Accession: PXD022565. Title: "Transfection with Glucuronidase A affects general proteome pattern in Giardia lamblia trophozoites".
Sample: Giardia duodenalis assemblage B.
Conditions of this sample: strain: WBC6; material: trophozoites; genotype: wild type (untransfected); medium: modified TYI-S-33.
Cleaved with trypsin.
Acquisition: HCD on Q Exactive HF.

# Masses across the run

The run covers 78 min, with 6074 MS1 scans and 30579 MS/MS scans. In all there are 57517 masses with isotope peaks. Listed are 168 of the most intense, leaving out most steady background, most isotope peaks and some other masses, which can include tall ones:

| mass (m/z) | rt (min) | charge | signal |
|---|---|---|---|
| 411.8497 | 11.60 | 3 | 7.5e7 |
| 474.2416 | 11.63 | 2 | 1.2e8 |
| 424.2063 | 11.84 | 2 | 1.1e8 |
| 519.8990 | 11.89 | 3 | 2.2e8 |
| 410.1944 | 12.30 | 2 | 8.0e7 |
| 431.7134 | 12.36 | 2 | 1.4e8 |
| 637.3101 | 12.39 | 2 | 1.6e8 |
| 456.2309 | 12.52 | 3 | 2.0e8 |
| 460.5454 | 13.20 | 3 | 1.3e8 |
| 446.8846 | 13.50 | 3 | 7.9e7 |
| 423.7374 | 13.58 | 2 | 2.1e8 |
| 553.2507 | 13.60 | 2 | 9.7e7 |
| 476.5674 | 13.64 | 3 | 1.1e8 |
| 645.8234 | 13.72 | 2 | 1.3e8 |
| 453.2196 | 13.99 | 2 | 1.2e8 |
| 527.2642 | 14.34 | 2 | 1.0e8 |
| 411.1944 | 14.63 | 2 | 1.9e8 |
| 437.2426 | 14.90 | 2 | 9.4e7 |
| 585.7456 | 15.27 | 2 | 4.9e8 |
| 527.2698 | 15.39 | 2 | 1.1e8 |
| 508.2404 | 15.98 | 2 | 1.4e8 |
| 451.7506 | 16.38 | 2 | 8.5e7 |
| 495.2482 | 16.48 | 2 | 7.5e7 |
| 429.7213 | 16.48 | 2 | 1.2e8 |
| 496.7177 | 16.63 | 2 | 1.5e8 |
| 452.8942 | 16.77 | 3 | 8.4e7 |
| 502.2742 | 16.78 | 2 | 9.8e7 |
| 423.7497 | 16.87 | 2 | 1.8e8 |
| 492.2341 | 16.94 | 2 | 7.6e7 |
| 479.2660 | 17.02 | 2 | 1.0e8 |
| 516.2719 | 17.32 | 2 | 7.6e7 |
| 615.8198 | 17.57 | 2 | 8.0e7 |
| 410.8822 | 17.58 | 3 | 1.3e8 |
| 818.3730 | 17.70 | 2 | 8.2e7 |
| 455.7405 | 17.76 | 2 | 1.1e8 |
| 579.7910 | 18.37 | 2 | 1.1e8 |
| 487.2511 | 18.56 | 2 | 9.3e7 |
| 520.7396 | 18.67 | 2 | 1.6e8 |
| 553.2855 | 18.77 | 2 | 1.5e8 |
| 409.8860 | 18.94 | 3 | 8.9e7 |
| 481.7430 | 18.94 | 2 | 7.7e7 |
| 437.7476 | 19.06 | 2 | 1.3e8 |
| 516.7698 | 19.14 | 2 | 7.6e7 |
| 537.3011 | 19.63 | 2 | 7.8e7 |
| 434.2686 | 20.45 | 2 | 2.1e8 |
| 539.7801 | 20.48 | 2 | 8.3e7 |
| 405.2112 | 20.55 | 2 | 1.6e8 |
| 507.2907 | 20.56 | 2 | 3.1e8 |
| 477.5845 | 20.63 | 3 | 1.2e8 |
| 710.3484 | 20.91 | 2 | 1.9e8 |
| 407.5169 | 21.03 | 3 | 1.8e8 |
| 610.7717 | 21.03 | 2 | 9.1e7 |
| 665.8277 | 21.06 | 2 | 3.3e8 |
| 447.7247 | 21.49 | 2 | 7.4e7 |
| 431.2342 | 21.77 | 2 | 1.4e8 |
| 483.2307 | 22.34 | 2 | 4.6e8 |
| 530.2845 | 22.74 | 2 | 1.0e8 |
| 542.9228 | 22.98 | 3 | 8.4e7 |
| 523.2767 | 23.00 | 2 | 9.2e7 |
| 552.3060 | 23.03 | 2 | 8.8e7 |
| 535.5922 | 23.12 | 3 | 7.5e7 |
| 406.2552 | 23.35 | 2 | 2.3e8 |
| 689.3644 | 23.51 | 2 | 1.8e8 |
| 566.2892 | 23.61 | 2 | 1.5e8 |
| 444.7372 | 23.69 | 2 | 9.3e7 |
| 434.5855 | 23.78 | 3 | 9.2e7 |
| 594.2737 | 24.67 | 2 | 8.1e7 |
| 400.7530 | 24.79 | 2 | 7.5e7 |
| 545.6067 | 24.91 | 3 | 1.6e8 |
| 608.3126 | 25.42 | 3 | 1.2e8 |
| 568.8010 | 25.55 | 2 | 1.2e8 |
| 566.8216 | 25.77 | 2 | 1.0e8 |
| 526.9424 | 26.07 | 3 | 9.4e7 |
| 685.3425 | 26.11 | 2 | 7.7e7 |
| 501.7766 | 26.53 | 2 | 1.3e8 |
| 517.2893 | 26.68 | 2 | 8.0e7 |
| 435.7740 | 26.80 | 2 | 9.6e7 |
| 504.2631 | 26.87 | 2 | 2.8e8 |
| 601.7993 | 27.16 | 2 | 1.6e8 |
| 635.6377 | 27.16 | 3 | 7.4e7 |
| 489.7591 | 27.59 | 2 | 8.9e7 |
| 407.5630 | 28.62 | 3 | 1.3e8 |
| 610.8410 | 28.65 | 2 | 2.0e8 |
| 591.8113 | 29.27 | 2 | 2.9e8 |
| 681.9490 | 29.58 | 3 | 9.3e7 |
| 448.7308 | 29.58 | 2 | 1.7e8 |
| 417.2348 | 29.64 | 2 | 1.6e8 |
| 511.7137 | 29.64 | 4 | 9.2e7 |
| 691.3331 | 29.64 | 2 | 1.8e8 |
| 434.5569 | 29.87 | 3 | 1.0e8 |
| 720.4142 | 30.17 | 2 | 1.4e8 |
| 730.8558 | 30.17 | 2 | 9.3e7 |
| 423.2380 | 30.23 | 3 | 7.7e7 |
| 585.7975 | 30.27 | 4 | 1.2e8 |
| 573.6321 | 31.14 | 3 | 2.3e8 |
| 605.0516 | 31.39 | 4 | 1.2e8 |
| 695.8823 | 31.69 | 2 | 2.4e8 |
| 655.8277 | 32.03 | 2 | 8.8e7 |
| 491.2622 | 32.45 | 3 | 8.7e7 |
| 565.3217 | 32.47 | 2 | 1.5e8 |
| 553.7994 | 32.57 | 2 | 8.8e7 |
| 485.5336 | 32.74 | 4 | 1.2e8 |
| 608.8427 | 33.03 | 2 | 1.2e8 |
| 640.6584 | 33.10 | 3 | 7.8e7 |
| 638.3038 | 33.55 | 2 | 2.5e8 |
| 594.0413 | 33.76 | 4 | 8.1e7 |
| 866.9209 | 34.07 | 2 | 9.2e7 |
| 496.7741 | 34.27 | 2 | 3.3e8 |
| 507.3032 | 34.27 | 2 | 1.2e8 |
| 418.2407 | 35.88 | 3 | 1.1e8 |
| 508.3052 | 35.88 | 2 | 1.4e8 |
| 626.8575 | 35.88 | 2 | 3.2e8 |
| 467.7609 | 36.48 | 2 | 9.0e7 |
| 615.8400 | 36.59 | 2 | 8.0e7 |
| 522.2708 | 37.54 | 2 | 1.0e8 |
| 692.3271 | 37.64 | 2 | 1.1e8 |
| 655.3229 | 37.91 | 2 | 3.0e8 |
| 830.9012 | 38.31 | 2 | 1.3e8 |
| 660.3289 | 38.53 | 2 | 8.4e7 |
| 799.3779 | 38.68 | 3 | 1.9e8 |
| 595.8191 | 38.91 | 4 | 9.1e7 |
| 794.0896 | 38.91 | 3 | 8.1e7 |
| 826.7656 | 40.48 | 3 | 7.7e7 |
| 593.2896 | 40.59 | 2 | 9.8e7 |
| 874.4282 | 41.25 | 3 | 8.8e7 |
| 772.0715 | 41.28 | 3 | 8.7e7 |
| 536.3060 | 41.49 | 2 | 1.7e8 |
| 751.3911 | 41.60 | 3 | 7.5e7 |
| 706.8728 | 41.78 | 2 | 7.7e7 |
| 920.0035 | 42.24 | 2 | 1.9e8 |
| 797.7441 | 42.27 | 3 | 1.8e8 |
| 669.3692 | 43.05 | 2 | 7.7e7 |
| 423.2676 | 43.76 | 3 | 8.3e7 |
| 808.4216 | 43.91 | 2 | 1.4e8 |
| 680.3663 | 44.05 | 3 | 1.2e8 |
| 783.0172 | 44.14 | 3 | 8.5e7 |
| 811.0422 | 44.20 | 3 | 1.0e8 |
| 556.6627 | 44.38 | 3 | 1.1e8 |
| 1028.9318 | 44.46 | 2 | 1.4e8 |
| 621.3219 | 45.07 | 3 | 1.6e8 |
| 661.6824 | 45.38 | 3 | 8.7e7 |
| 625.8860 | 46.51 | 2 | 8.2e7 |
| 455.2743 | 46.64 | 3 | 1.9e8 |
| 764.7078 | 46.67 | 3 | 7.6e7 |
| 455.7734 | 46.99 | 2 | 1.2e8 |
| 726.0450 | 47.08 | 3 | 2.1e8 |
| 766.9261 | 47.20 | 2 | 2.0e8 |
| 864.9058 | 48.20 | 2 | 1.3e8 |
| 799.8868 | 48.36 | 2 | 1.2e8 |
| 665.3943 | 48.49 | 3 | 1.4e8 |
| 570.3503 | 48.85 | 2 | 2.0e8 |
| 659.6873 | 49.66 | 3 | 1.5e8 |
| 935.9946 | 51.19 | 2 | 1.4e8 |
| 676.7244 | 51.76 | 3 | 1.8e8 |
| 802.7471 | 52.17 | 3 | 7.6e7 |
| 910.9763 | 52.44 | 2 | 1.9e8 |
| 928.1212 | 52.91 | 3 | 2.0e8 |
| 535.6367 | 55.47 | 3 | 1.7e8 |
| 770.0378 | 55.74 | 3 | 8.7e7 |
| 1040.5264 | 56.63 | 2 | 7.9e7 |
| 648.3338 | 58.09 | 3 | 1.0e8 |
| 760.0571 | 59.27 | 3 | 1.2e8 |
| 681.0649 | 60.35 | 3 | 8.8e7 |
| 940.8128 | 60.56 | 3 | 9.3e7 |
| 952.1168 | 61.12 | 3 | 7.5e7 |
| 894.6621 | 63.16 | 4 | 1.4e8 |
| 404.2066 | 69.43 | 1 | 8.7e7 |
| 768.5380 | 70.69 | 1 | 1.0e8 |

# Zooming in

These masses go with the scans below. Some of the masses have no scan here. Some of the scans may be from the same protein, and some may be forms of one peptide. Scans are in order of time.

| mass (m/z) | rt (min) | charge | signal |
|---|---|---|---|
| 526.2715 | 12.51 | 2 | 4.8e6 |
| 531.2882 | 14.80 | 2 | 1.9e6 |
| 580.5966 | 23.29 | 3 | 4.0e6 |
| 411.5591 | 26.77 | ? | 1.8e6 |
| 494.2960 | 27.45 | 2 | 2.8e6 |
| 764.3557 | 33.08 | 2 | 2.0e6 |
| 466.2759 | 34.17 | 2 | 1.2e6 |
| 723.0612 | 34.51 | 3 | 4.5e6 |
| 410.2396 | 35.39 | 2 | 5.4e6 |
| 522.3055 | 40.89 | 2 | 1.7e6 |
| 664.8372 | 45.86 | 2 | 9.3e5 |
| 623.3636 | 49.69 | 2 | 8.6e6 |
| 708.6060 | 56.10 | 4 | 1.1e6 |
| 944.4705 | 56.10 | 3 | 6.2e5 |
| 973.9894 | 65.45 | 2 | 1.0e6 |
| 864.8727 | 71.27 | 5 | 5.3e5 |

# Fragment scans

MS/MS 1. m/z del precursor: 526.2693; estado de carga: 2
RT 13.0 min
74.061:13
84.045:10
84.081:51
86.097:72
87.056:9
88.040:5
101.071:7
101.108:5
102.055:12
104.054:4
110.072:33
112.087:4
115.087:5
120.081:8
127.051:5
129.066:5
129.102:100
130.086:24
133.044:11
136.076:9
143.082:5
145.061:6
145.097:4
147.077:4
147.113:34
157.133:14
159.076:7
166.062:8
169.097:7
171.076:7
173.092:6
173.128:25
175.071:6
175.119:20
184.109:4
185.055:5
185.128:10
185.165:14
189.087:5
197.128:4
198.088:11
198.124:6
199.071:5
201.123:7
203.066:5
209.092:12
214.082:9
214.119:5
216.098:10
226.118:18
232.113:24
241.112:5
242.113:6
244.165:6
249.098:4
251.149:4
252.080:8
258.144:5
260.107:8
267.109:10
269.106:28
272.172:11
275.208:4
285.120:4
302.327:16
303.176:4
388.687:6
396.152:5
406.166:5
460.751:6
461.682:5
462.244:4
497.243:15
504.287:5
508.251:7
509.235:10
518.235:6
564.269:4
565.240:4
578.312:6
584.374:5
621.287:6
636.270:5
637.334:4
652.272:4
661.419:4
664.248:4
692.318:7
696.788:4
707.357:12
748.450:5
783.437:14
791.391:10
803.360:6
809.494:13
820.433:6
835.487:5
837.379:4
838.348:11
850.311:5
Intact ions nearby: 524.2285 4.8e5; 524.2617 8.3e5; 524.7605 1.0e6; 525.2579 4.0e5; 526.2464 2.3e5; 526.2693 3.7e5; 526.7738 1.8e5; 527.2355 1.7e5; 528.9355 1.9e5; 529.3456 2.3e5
Shortlist:
1. SAGSMLQTQK with an M+1 precursor (confidence 0.45)
Fragment assignments: 74.061 -> Imm-T; 84.045 -> Imm-Q-NH3; 84.081 -> Imm-K-NH3; 86.097 -> Imm-L/I; 101.071 -> Imm-Q; 101.108 -> Imm-K; 104.054 -> Imm-M; 129.102 -> y1-H2O; 130.086 -> y1-NH3; 147.113 -> y1; 159.076 -> b2; 198.088 -> b3-H2O; 216.098 -> b3; 258.144 -> y2-NH3; 285.120 -> b4-H2O; 504.287 -> y4

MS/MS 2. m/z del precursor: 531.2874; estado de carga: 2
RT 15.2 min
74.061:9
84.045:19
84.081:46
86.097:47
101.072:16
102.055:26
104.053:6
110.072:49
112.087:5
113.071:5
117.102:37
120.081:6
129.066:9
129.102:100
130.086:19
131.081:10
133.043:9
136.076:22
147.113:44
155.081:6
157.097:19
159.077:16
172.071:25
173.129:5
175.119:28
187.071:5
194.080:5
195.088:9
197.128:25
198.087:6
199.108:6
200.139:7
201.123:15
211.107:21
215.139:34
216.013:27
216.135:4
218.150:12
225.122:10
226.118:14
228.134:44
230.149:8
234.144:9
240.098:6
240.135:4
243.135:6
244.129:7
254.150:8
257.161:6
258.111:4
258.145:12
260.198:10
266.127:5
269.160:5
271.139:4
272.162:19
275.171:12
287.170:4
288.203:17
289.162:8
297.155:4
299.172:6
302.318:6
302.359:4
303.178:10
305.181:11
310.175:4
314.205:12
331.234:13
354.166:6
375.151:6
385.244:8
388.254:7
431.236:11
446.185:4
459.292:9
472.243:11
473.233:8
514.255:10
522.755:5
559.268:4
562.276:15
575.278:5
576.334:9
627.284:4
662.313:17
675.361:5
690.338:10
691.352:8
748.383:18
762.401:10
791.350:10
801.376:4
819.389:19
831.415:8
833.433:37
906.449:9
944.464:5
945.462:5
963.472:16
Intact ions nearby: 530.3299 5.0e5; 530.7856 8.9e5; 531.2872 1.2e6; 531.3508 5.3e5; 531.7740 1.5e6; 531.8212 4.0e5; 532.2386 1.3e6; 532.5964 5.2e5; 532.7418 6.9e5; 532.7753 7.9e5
Shortlist:
1. VQASTDAIQK with an M+1 precursor (confidence 0.99)
Fragment assignments: 74.061 -> Imm-T; 84.045 -> Imm-Q-NH3; 84.081 -> Imm-K-NH3; 86.097 -> Imm-L/I; 101.072 -> Imm-Q; 129.102 -> y1-H2O; 130.086 -> y1-NH3; 147.113 -> y1; 200.139 -> a2; 211.107 -> b2-NH3; 228.134 -> b2; 257.161 -> y2-H2O; 258.145 -> y2-NH3; 275.171 -> y2; 299.172 -> b3; 375.151 -> int(ASTD); 388.254 -> y3; 459.292 -> y4; 472.243 -> y9-H2O^2; 675.361 -> y6; 762.401 -> y7; 833.433 -> y8; 944.464 -> y9-NH3; 945.462 -> y9-NH3+i

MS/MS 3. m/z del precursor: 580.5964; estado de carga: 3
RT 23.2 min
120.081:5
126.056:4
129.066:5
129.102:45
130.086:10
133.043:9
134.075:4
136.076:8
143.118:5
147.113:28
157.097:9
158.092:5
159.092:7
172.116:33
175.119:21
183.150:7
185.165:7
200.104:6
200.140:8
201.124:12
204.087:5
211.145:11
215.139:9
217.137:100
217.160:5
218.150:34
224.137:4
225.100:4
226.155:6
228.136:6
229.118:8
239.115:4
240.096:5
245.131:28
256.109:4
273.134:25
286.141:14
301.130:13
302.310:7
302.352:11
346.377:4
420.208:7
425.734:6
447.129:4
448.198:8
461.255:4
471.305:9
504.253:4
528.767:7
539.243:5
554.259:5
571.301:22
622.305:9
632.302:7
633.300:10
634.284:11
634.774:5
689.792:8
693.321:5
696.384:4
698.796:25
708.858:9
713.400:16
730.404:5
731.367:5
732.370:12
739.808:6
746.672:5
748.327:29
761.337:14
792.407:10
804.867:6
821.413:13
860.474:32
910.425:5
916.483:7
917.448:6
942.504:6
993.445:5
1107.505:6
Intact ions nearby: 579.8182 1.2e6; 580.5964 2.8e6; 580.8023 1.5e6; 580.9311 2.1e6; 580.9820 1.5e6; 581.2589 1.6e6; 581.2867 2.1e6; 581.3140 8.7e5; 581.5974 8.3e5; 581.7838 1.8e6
Shortlist:
1. MLVEC[Carbamidomethyl]NGDKLC[Carbamidomethyl]SDAK (confidence 0.99)
Fragment assignments: 129.102 -> y1-H2O; 130.086 -> y1-NH3; 133.043 -> Imm-C(cam); 147.113 -> y1; 200.140 -> y2-H2O; 201.124 -> y2-NH3; 217.137 -> a2; 218.150 -> y2; 245.131 -> b2; 420.208 -> y4; 447.129 -> int(C[Carbamidomethyl]NGD); 554.259 -> y10^2; 689.792 -> y12-H2O^2; 693.321 -> y6; 698.796 -> y12^2; 739.808 -> y13-NH3^2; 748.327 -> y13^2; 804.867 -> y14^2; 821.413 -> y7; 1107.505 -> y10

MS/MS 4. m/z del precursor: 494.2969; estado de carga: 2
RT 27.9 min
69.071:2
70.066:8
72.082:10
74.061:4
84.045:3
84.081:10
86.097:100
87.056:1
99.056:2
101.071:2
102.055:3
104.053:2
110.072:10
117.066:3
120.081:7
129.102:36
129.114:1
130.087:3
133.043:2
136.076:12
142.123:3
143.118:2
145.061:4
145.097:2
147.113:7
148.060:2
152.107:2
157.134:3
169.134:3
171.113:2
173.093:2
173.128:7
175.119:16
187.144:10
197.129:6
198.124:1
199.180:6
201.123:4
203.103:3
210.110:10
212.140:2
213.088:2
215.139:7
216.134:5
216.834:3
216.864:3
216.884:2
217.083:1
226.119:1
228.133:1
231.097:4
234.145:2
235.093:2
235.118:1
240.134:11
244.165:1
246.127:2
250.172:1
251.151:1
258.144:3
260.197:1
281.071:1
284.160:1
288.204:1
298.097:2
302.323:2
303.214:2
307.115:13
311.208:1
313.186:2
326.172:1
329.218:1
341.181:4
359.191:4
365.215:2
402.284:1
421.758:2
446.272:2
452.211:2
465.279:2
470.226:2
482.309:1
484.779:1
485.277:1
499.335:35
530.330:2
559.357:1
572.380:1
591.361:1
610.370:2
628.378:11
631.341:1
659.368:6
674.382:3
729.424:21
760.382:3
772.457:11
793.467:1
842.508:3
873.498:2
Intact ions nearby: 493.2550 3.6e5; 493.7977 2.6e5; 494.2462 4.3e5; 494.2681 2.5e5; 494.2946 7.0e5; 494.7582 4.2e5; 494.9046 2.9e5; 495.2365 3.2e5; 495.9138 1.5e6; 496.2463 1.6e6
Shortlist:
1. SKIEELLR (confidence 0.95)
Fragment assignments: 84.045 -> Imm-E-H2O; 84.081 -> Imm-K-NH3; 86.097 -> Imm-L/I; 102.055 -> Imm-E; 129.114 -> Imm-R; 175.119 -> y1; 198.124 -> b2-H2O; 216.134 -> b2; 288.204 -> y2; 311.208 -> b3-H2O; 329.218 -> b3; 530.330 -> y4; 659.368 -> y5; 772.457 -> y6

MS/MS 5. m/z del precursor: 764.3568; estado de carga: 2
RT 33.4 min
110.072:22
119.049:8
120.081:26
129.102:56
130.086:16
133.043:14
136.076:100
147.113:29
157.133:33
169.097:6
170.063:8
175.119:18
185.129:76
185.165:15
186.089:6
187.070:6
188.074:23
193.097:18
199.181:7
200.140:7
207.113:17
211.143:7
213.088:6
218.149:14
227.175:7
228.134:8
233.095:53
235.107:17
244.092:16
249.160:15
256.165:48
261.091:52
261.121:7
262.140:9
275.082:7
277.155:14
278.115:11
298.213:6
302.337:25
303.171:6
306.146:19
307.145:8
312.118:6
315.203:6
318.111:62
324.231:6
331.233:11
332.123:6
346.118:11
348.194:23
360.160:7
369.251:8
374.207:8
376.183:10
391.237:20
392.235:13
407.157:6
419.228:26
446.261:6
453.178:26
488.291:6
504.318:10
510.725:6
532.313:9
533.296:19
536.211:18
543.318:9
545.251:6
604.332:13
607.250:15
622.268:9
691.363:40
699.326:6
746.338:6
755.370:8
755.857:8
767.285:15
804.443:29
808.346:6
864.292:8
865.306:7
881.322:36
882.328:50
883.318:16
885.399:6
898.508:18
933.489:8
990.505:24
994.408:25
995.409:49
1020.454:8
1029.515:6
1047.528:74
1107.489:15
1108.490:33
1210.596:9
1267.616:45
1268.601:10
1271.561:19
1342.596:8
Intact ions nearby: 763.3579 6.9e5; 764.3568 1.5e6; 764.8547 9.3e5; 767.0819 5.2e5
Shortlist:
1. MEGYGGELSASDLAK (confidence 0.99)
Fragment assignments: 129.102 -> y1-H2O; 130.086 -> y1-NH3; 136.076 -> Imm-Y; 147.113 -> y1; 200.140 -> y2-H2O; 218.149 -> y2; 233.095 -> a2; 244.092 -> int(GGE); 261.091 -> b2; 278.115 -> int(GYG); 318.111 -> b3; 331.233 -> y3; 407.157 -> int(EGYG); 446.261 -> y4; 533.296 -> y5; 604.332 -> y6; 691.363 -> y7; 804.443 -> y8; 933.489 -> y9; 990.505 -> y10; 995.409 -> b10; 1029.515 -> y11-H2O; 1047.528 -> y11; 1210.596 -> y12; 1267.616 -> y13

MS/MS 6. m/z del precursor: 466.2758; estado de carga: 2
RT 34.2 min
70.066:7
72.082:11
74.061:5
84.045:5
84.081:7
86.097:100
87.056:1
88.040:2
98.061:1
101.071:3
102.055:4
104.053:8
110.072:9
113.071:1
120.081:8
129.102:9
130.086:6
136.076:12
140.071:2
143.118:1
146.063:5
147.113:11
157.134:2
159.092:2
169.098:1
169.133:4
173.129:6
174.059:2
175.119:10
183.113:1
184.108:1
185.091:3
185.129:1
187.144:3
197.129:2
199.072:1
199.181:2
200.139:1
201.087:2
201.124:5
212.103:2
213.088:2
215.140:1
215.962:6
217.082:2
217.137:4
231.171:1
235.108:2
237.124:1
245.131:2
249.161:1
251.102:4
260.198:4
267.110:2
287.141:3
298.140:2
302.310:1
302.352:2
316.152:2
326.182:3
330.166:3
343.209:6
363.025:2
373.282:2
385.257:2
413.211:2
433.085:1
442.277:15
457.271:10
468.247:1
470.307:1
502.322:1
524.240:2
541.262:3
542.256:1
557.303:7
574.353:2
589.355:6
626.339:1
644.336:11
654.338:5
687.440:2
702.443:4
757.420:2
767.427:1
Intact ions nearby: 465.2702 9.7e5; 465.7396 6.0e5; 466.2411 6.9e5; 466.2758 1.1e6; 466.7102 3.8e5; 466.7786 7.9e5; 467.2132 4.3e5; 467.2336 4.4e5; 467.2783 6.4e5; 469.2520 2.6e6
Shortlist:
1. QTLSELLK (confidence 0.99)
Fragment assignments: 74.061 -> Imm-T; 84.045 -> Imm-E-H2O; 84.081 -> Imm-K-NH3; 86.097 -> Imm-L/I; 101.071 -> a1; 102.055 -> Imm-E; 129.102 -> y1-H2O; 130.086 -> y1-NH3; 147.113 -> y1; 173.129 -> int(LS-CO); 183.113 -> int(LS-H2O); 187.144 -> int(TL-CO); 197.129 -> int(TL-H2O); 199.072 -> int(SE-H2O); 201.124 -> int(LS); 212.103 -> b2-H2O; 213.088 -> b2-NH3; 215.140 -> int(TL); 217.082 -> int(SE); 260.198 -> y2; 330.166 -> int(LSE); 343.209 -> y6-NH3^2; 373.282 -> y3; 457.271 -> p-H2O^2; 502.322 -> y4; 541.262 -> b5-H2O; 589.355 -> y5; 654.338 -> b6-H2O; 702.443 -> y6; 767.427 -> b7-H2O

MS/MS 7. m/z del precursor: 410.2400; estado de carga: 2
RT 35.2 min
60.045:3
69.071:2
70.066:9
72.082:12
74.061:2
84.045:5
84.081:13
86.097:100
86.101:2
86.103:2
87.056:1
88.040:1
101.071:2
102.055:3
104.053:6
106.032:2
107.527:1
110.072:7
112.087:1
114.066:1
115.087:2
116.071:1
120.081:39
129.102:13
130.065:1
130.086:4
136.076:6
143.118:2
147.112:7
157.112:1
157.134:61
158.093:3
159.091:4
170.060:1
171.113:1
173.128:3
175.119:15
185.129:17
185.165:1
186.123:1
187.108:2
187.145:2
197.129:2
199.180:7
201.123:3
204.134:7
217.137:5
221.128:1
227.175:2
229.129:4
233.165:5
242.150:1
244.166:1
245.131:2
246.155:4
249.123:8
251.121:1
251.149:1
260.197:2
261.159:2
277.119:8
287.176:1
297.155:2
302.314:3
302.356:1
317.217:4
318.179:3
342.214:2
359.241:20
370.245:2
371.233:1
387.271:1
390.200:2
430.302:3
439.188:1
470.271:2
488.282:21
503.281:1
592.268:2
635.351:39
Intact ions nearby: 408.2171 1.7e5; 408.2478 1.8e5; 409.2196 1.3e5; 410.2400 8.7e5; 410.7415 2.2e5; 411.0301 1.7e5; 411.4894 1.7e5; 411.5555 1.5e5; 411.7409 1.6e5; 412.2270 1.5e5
Shortlist:
1. ALFELAR (confidence 0.99)
Fragment assignments: 84.045 -> Imm-E-H2O; 86.097 -> Imm-L/I; 102.055 -> Imm-E; 112.087 -> Imm-R-NH3; 120.081 -> Imm-F; 157.134 -> a2; 158.093 -> y1-NH3; 175.119 -> y1; 185.129 -> b2; 229.129 -> y2-NH3; 233.165 -> int(LF-CO); 246.155 -> y2; 249.123 -> int(FE-CO); 261.159 -> int(LF); 277.119 -> int(FE); 318.179 -> y5^2; 342.214 -> y3-NH3; 359.241 -> y3; 390.200 -> int(LFE); 470.271 -> y4-H2O; 488.282 -> y4; 635.351 -> y5

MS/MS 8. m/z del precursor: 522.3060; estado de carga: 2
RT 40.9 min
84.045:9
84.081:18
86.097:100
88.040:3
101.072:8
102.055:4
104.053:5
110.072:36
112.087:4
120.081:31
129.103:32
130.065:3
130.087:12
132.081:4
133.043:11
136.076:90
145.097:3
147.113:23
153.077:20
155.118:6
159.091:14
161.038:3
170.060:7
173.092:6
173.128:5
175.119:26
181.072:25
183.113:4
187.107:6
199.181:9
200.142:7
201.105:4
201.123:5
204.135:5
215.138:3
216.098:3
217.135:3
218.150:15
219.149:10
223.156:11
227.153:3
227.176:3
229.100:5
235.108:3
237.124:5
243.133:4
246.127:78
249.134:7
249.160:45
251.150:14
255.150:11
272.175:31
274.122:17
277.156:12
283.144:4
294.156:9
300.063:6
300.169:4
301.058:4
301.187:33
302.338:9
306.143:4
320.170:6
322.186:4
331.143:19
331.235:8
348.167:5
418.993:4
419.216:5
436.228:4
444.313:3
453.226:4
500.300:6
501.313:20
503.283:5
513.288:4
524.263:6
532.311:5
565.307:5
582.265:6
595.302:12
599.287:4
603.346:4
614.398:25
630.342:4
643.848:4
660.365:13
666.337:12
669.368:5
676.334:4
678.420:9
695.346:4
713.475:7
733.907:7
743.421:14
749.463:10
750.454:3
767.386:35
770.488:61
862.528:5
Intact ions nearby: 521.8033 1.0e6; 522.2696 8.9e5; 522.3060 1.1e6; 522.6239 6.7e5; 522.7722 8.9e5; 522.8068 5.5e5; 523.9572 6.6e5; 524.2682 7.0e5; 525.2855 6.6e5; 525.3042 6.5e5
Shortlist:
1. C[Carbamidomethyl]IGVLGGLVR (confidence 0.99)
Fragment assignments: 86.097 -> Imm-L/I; 112.087 -> Imm-R-NH3; 133.043 -> a1; 175.119 -> y1; 246.127 -> a2; 274.122 -> b2; 331.143 -> b3; 501.313 -> y5; 614.398 -> y6; 770.488 -> y8

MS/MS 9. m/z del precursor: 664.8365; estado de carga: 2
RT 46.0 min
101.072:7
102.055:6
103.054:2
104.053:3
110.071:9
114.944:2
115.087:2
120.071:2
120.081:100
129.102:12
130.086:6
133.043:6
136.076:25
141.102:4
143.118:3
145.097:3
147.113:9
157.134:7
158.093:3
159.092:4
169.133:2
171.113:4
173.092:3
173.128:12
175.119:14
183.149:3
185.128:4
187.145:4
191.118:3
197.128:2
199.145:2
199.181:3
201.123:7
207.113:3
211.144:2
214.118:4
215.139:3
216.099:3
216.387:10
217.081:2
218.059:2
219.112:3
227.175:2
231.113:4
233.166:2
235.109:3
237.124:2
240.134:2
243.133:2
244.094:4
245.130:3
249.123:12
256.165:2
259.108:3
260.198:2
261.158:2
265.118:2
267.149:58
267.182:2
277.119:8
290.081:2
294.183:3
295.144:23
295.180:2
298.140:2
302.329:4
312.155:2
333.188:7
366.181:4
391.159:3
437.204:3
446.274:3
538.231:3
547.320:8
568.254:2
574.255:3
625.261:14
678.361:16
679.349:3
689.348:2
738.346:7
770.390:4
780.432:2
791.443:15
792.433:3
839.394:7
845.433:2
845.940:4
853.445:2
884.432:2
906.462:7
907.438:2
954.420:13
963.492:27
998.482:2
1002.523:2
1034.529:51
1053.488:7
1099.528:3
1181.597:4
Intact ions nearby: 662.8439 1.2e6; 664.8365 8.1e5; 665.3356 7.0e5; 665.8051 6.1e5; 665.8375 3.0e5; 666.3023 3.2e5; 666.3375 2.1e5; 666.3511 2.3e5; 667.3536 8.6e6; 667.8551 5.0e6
Shortlist:
1. FFAGDIMTLGTR (confidence 0.99)
Fragment assignments: 104.053 -> Imm-M; 120.081 -> Imm-F; 143.118 -> int(LG-CO); 158.093 -> y1-NH3; 171.113 -> int(LG); 175.119 -> y1; 187.145 -> int(TL-CO); 191.118 -> int(FA-CO); 197.128 -> int(TL-H2O); 215.139 -> int(TL); 219.112 -> int(FA); 244.094 -> int(AGD); 245.130 -> int(IM); 267.149 -> a2; 295.144 -> b2; 333.188 -> y3; 366.181 -> b3; 391.159 -> int(FAGD); 446.274 -> y4; 538.231 -> b5; 547.320 -> y5; 678.361 -> y6; 791.443 -> y7; 906.462 -> y8; 963.492 -> y9; 1034.529 -> y10; 1181.597 -> y11

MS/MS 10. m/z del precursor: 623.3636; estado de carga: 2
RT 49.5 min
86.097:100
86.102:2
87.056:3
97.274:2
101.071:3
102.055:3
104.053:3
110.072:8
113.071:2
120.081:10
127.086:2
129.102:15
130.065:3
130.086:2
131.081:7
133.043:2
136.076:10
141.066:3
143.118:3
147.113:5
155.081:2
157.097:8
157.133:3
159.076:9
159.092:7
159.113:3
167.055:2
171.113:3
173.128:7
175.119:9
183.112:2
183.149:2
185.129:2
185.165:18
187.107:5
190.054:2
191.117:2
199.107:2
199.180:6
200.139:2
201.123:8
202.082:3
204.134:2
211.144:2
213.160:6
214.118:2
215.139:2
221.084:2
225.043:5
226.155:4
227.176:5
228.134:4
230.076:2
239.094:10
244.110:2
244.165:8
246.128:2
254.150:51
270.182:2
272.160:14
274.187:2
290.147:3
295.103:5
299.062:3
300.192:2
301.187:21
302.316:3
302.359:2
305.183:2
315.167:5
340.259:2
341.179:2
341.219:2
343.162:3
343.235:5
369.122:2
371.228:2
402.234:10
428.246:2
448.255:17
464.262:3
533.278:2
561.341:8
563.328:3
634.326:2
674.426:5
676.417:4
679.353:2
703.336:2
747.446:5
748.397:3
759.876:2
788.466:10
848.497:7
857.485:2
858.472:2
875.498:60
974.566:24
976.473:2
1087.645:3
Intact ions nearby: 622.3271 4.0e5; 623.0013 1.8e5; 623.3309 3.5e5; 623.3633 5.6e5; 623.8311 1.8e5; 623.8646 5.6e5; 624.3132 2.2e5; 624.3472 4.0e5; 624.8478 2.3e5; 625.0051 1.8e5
Shortlist:
1. ASLVSNLLFGPK (confidence 0.99)
Fragment assignments: 86.097 -> Imm-L/I; 87.056 -> Imm-N; 120.081 -> Imm-F; 127.086 -> int(GP-CO); 129.102 -> y1-H2O; 130.086 -> y1-NH3; 131.081 -> a2; 141.066 -> b2-H2O; 147.113 -> y1; 155.081 -> int(GP); 159.076 -> b2; 159.113 -> int(VS-CO); 173.128 -> int(SL-CO); 183.112 -> int(SL-H2O); 185.165 -> int(LV-CO); 187.107 -> int(VS); 199.180 -> int(LL-CO); 200.139 -> int(NL-CO); 201.123 -> int(SL); 202.082 -> int(SN); 213.160 -> int(LV); 226.155 -> y2-H2O; 227.176 -> int(LL); 228.134 -> int(NL); 244.165 -> y2; 254.150 -> b3-H2O; 272.160 -> b3; 300.192 -> int(SLV); 301.187 -> y3; 315.167 -> int(SNL); 341.219 -> int(NLL); 343.235 -> a4; 371.228 -> b4; 448.255 -> y4; 561.341 -> y5; 674.426 -> y6; 788.466 -> y7; 857.485 -> y8-H2O; 858.472 -> y8-NH3; 875.498 -> y8; 974.566 -> y9; 1087.645 -> y10

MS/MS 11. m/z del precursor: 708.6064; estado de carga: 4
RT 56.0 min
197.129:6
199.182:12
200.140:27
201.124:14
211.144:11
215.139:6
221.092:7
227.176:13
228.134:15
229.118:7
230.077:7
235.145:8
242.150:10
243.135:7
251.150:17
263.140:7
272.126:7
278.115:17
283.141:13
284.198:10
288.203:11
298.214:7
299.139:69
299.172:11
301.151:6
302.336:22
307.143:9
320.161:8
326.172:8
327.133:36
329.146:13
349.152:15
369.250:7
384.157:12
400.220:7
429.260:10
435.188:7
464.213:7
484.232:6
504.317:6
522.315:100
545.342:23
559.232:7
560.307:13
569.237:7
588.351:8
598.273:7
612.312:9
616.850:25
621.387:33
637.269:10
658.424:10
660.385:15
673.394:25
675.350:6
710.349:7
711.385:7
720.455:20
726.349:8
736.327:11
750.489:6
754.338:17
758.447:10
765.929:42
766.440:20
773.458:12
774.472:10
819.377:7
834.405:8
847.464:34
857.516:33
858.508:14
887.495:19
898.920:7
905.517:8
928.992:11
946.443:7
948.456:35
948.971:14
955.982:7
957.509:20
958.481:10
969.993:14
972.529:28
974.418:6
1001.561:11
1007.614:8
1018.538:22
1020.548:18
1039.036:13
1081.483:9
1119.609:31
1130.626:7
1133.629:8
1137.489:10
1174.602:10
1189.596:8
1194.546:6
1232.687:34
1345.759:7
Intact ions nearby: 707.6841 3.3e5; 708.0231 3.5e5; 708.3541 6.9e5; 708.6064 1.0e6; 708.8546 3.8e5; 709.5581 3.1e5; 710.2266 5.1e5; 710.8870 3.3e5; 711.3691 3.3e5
Shortlist:
1. YYVGDGVYGYYNAILFDHVVPHLR with an M+1 precursor (confidence 0.99)
Fragment assignments: 197.129 -> int(VP); 199.182 -> int(IL-CO); 221.092 -> int(YG); 227.176 -> int(IL); 230.077 -> int(GDG); 235.145 -> int(YV-CO); 251.150 -> int(HL); 263.140 -> int(YV); 272.126 -> int(VGD); 278.115 -> int(YN); 288.203 -> y2; 298.214 -> int(AIL); 299.139 -> a2; 299.172 -> int(NAI); 320.161 -> int(YVG); 327.133 -> b2; 329.146 -> int(VGDG); 349.152 -> int(YNA); 384.157 -> int(YGY); 429.260 -> y7^2; 435.188 -> int(YVGD); 522.315 -> y4; 560.307 -> y9^2; 616.850 -> y10^2; 621.387 -> y5; 637.269 -> b6-H2O; 673.394 -> y11^2; 720.455 -> y6; 726.349 -> a7; 736.327 -> b7-H2O; 754.338 -> b7; 765.929 -> y13^2; 847.464 -> y14^2; 857.516 -> y7; 928.992 -> y15^2; 957.509 -> y16^2; 972.529 -> y8; 974.418 -> b9; 1039.036 -> y17^2; 1119.609 -> y9; 1137.489 -> b10; 1174.602 -> y20^2; 1232.687 -> y10; 1345.759 -> y11

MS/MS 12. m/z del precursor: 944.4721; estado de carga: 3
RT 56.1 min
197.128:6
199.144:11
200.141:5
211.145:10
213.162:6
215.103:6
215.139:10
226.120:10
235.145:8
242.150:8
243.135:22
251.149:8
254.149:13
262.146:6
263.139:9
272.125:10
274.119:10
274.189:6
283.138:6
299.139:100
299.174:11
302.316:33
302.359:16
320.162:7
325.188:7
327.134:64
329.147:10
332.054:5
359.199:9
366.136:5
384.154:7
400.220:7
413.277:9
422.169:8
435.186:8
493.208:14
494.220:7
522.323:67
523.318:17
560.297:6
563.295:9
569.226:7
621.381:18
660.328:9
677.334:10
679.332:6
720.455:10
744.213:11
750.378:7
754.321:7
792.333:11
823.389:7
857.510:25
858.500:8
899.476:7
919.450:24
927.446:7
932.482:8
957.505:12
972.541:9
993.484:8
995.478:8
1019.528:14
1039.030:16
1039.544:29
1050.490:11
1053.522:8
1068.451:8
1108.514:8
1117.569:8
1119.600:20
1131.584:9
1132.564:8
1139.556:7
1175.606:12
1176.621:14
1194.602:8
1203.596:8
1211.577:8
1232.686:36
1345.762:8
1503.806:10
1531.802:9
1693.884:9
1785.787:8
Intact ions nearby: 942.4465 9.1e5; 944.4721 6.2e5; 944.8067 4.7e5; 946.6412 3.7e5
Shortlist:
1. YYVGDGVYGYYNAILFDHVVPHLR with an M+1 precursor (confidence 0.98)
Fragment assignments: 272.125 -> int(VGD); 299.139 -> a2; 320.162 -> int(YVG); 327.134 -> b2; 329.147 -> int(VGDG); 384.154 -> int(YGY); 435.186 -> int(YVGD); 522.323 -> y4; 560.297 -> y9^2; 621.381 -> y5; 720.455 -> y6; 857.510 -> y7; 957.505 -> y16^2; 972.541 -> y8; 1039.030 -> y17^2; 1119.600 -> y9; 1194.602 -> y21-NH3^2; 1203.596 -> b21^2; 1232.686 -> y10; 1345.762 -> y11; 1693.884 -> y14

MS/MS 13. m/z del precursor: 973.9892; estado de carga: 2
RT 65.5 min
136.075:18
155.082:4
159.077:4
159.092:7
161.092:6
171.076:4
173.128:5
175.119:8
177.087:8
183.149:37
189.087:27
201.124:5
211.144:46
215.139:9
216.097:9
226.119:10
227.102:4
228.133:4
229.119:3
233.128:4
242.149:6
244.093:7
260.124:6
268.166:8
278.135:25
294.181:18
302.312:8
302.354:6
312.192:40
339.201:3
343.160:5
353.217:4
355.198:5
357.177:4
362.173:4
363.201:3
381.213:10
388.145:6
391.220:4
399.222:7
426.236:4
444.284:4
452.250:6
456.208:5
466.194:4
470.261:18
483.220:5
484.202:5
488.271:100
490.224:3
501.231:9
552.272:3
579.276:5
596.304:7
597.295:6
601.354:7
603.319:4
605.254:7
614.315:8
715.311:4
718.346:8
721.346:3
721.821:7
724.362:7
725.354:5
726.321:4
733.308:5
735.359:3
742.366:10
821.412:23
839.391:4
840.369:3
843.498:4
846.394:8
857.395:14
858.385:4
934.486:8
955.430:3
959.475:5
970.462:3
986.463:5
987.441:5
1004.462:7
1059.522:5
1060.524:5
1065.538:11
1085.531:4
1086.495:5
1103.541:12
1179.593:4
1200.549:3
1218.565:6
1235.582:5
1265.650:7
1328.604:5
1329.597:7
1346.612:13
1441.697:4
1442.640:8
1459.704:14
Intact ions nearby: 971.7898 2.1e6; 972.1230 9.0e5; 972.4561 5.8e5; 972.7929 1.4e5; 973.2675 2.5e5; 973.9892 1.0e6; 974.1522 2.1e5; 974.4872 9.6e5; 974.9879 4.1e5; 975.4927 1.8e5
Shortlist:
1. TGNDLLQDFVDQIPLTSA (confidence 0.99)
Fragment assignments: 159.077 -> b2; 177.087 -> y2; 260.124 -> y3-H2O; 278.135 -> y3; 294.181 -> int(PLT-H2O); 312.192 -> int(PLT); 339.201 -> int(QIP); 343.160 -> int(NDL); 357.177 -> int(LQD); 362.173 -> int(DFV); 388.145 -> b4; 391.220 -> y4; 399.222 -> int(PLTS); 470.261 -> y5-H2O; 483.220 -> b5-H2O; 484.202 -> b5-NH3; 488.271 -> y5; 501.231 -> b5; 596.304 -> b6-H2O; 597.295 -> b6-NH3; 601.354 -> y6; 614.315 -> b6; 724.362 -> b7-H2O; 725.354 -> b7-NH3; 742.366 -> b7; 839.391 -> b8-H2O; 840.369 -> b8-NH3; 857.395 -> b8; 986.463 -> b9-H2O; 987.441 -> b9-NH3; 1004.462 -> b9; 1085.531 -> b10-H2O; 1103.541 -> b10; 1200.549 -> b11-H2O; 1218.565 -> b11; 1328.604 -> b12-H2O; 1329.597 -> b12-NH3; 1346.612 -> b12; 1441.697 -> b13-H2O; 1459.704 -> b13

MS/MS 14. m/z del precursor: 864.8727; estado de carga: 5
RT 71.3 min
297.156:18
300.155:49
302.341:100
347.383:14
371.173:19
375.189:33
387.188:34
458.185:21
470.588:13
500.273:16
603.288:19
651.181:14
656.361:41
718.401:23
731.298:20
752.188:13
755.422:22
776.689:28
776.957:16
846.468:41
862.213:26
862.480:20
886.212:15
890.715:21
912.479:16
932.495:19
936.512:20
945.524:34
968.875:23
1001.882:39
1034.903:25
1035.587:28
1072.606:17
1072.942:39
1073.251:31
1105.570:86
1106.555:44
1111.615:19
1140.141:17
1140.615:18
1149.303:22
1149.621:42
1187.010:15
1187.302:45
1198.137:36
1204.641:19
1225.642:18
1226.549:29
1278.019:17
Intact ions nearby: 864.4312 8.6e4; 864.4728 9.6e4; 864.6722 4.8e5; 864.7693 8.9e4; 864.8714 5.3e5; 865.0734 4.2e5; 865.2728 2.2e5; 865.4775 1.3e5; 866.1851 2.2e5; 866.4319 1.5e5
Shortlist: no peptide assigned

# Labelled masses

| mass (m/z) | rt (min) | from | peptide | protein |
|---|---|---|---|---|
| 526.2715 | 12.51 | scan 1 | SAGSMLQTQK with an M+1 precursor (only a guess) | - |
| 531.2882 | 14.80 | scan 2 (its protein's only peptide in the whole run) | VQASTDAIQK with an M+1 precursor | Exportin-2 central domain-containing protein (A0A132NVH5) (rests on one peptide) |
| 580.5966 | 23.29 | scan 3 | MLVEC[Carbamidomethyl]NGDKLC[Carbamidomethyl]SDAK | - |
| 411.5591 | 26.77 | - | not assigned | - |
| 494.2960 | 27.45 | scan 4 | SKIEELLR | - |
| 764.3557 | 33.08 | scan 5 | MEGYGGELSASDLAK | - |
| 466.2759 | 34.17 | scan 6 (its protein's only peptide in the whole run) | QTLSELLK | LEK1 (A0A132NTG9) (rests on one peptide) |
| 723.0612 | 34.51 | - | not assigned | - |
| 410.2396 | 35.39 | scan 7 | ALFELAR | - |
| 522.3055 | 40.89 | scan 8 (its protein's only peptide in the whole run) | C[Carbamidomethyl]IGVLGGLVR | Exportin-2 central domain-containing protein (A0A132NVH5) (rests on one peptide) |
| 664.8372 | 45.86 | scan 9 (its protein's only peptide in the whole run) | FFAGDIMTLGTR | ornithine decarboxylase (A0A132NYA2) (rests on one peptide) |
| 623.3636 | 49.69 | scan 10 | ASLVSNLLFGPK | - |
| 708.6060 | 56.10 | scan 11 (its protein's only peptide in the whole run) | YYVGDGVYGYYNAILFDHVVPHLR with an M+1 precursor | ornithine decarboxylase (A0A132NYA2) (rests on one peptide) |
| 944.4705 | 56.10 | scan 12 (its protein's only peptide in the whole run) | YYVGDGVYGYYNAILFDHVVPHLR with an M+1 precursor | ornithine decarboxylase (A0A132NYA2) (rests on one peptide) |
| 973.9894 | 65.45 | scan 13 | TGNDLLQDFVDQIPLTSA | - |
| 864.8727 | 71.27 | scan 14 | not assigned | - |

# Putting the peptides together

- Scans 2 and 8: 2 peptides of Exportin-2 central domain-containing protein (QR46_1904, A0A132NVH5). These scans cover residues 9-18 and 894-903 of its 972 residues.
- Scans 9, 11 and 12: 2 peptides of ornithine decarboxylase (QR46_0944, A0A132NYA2). These scans cover residues 298-309 and 344-367 of its 448 residues.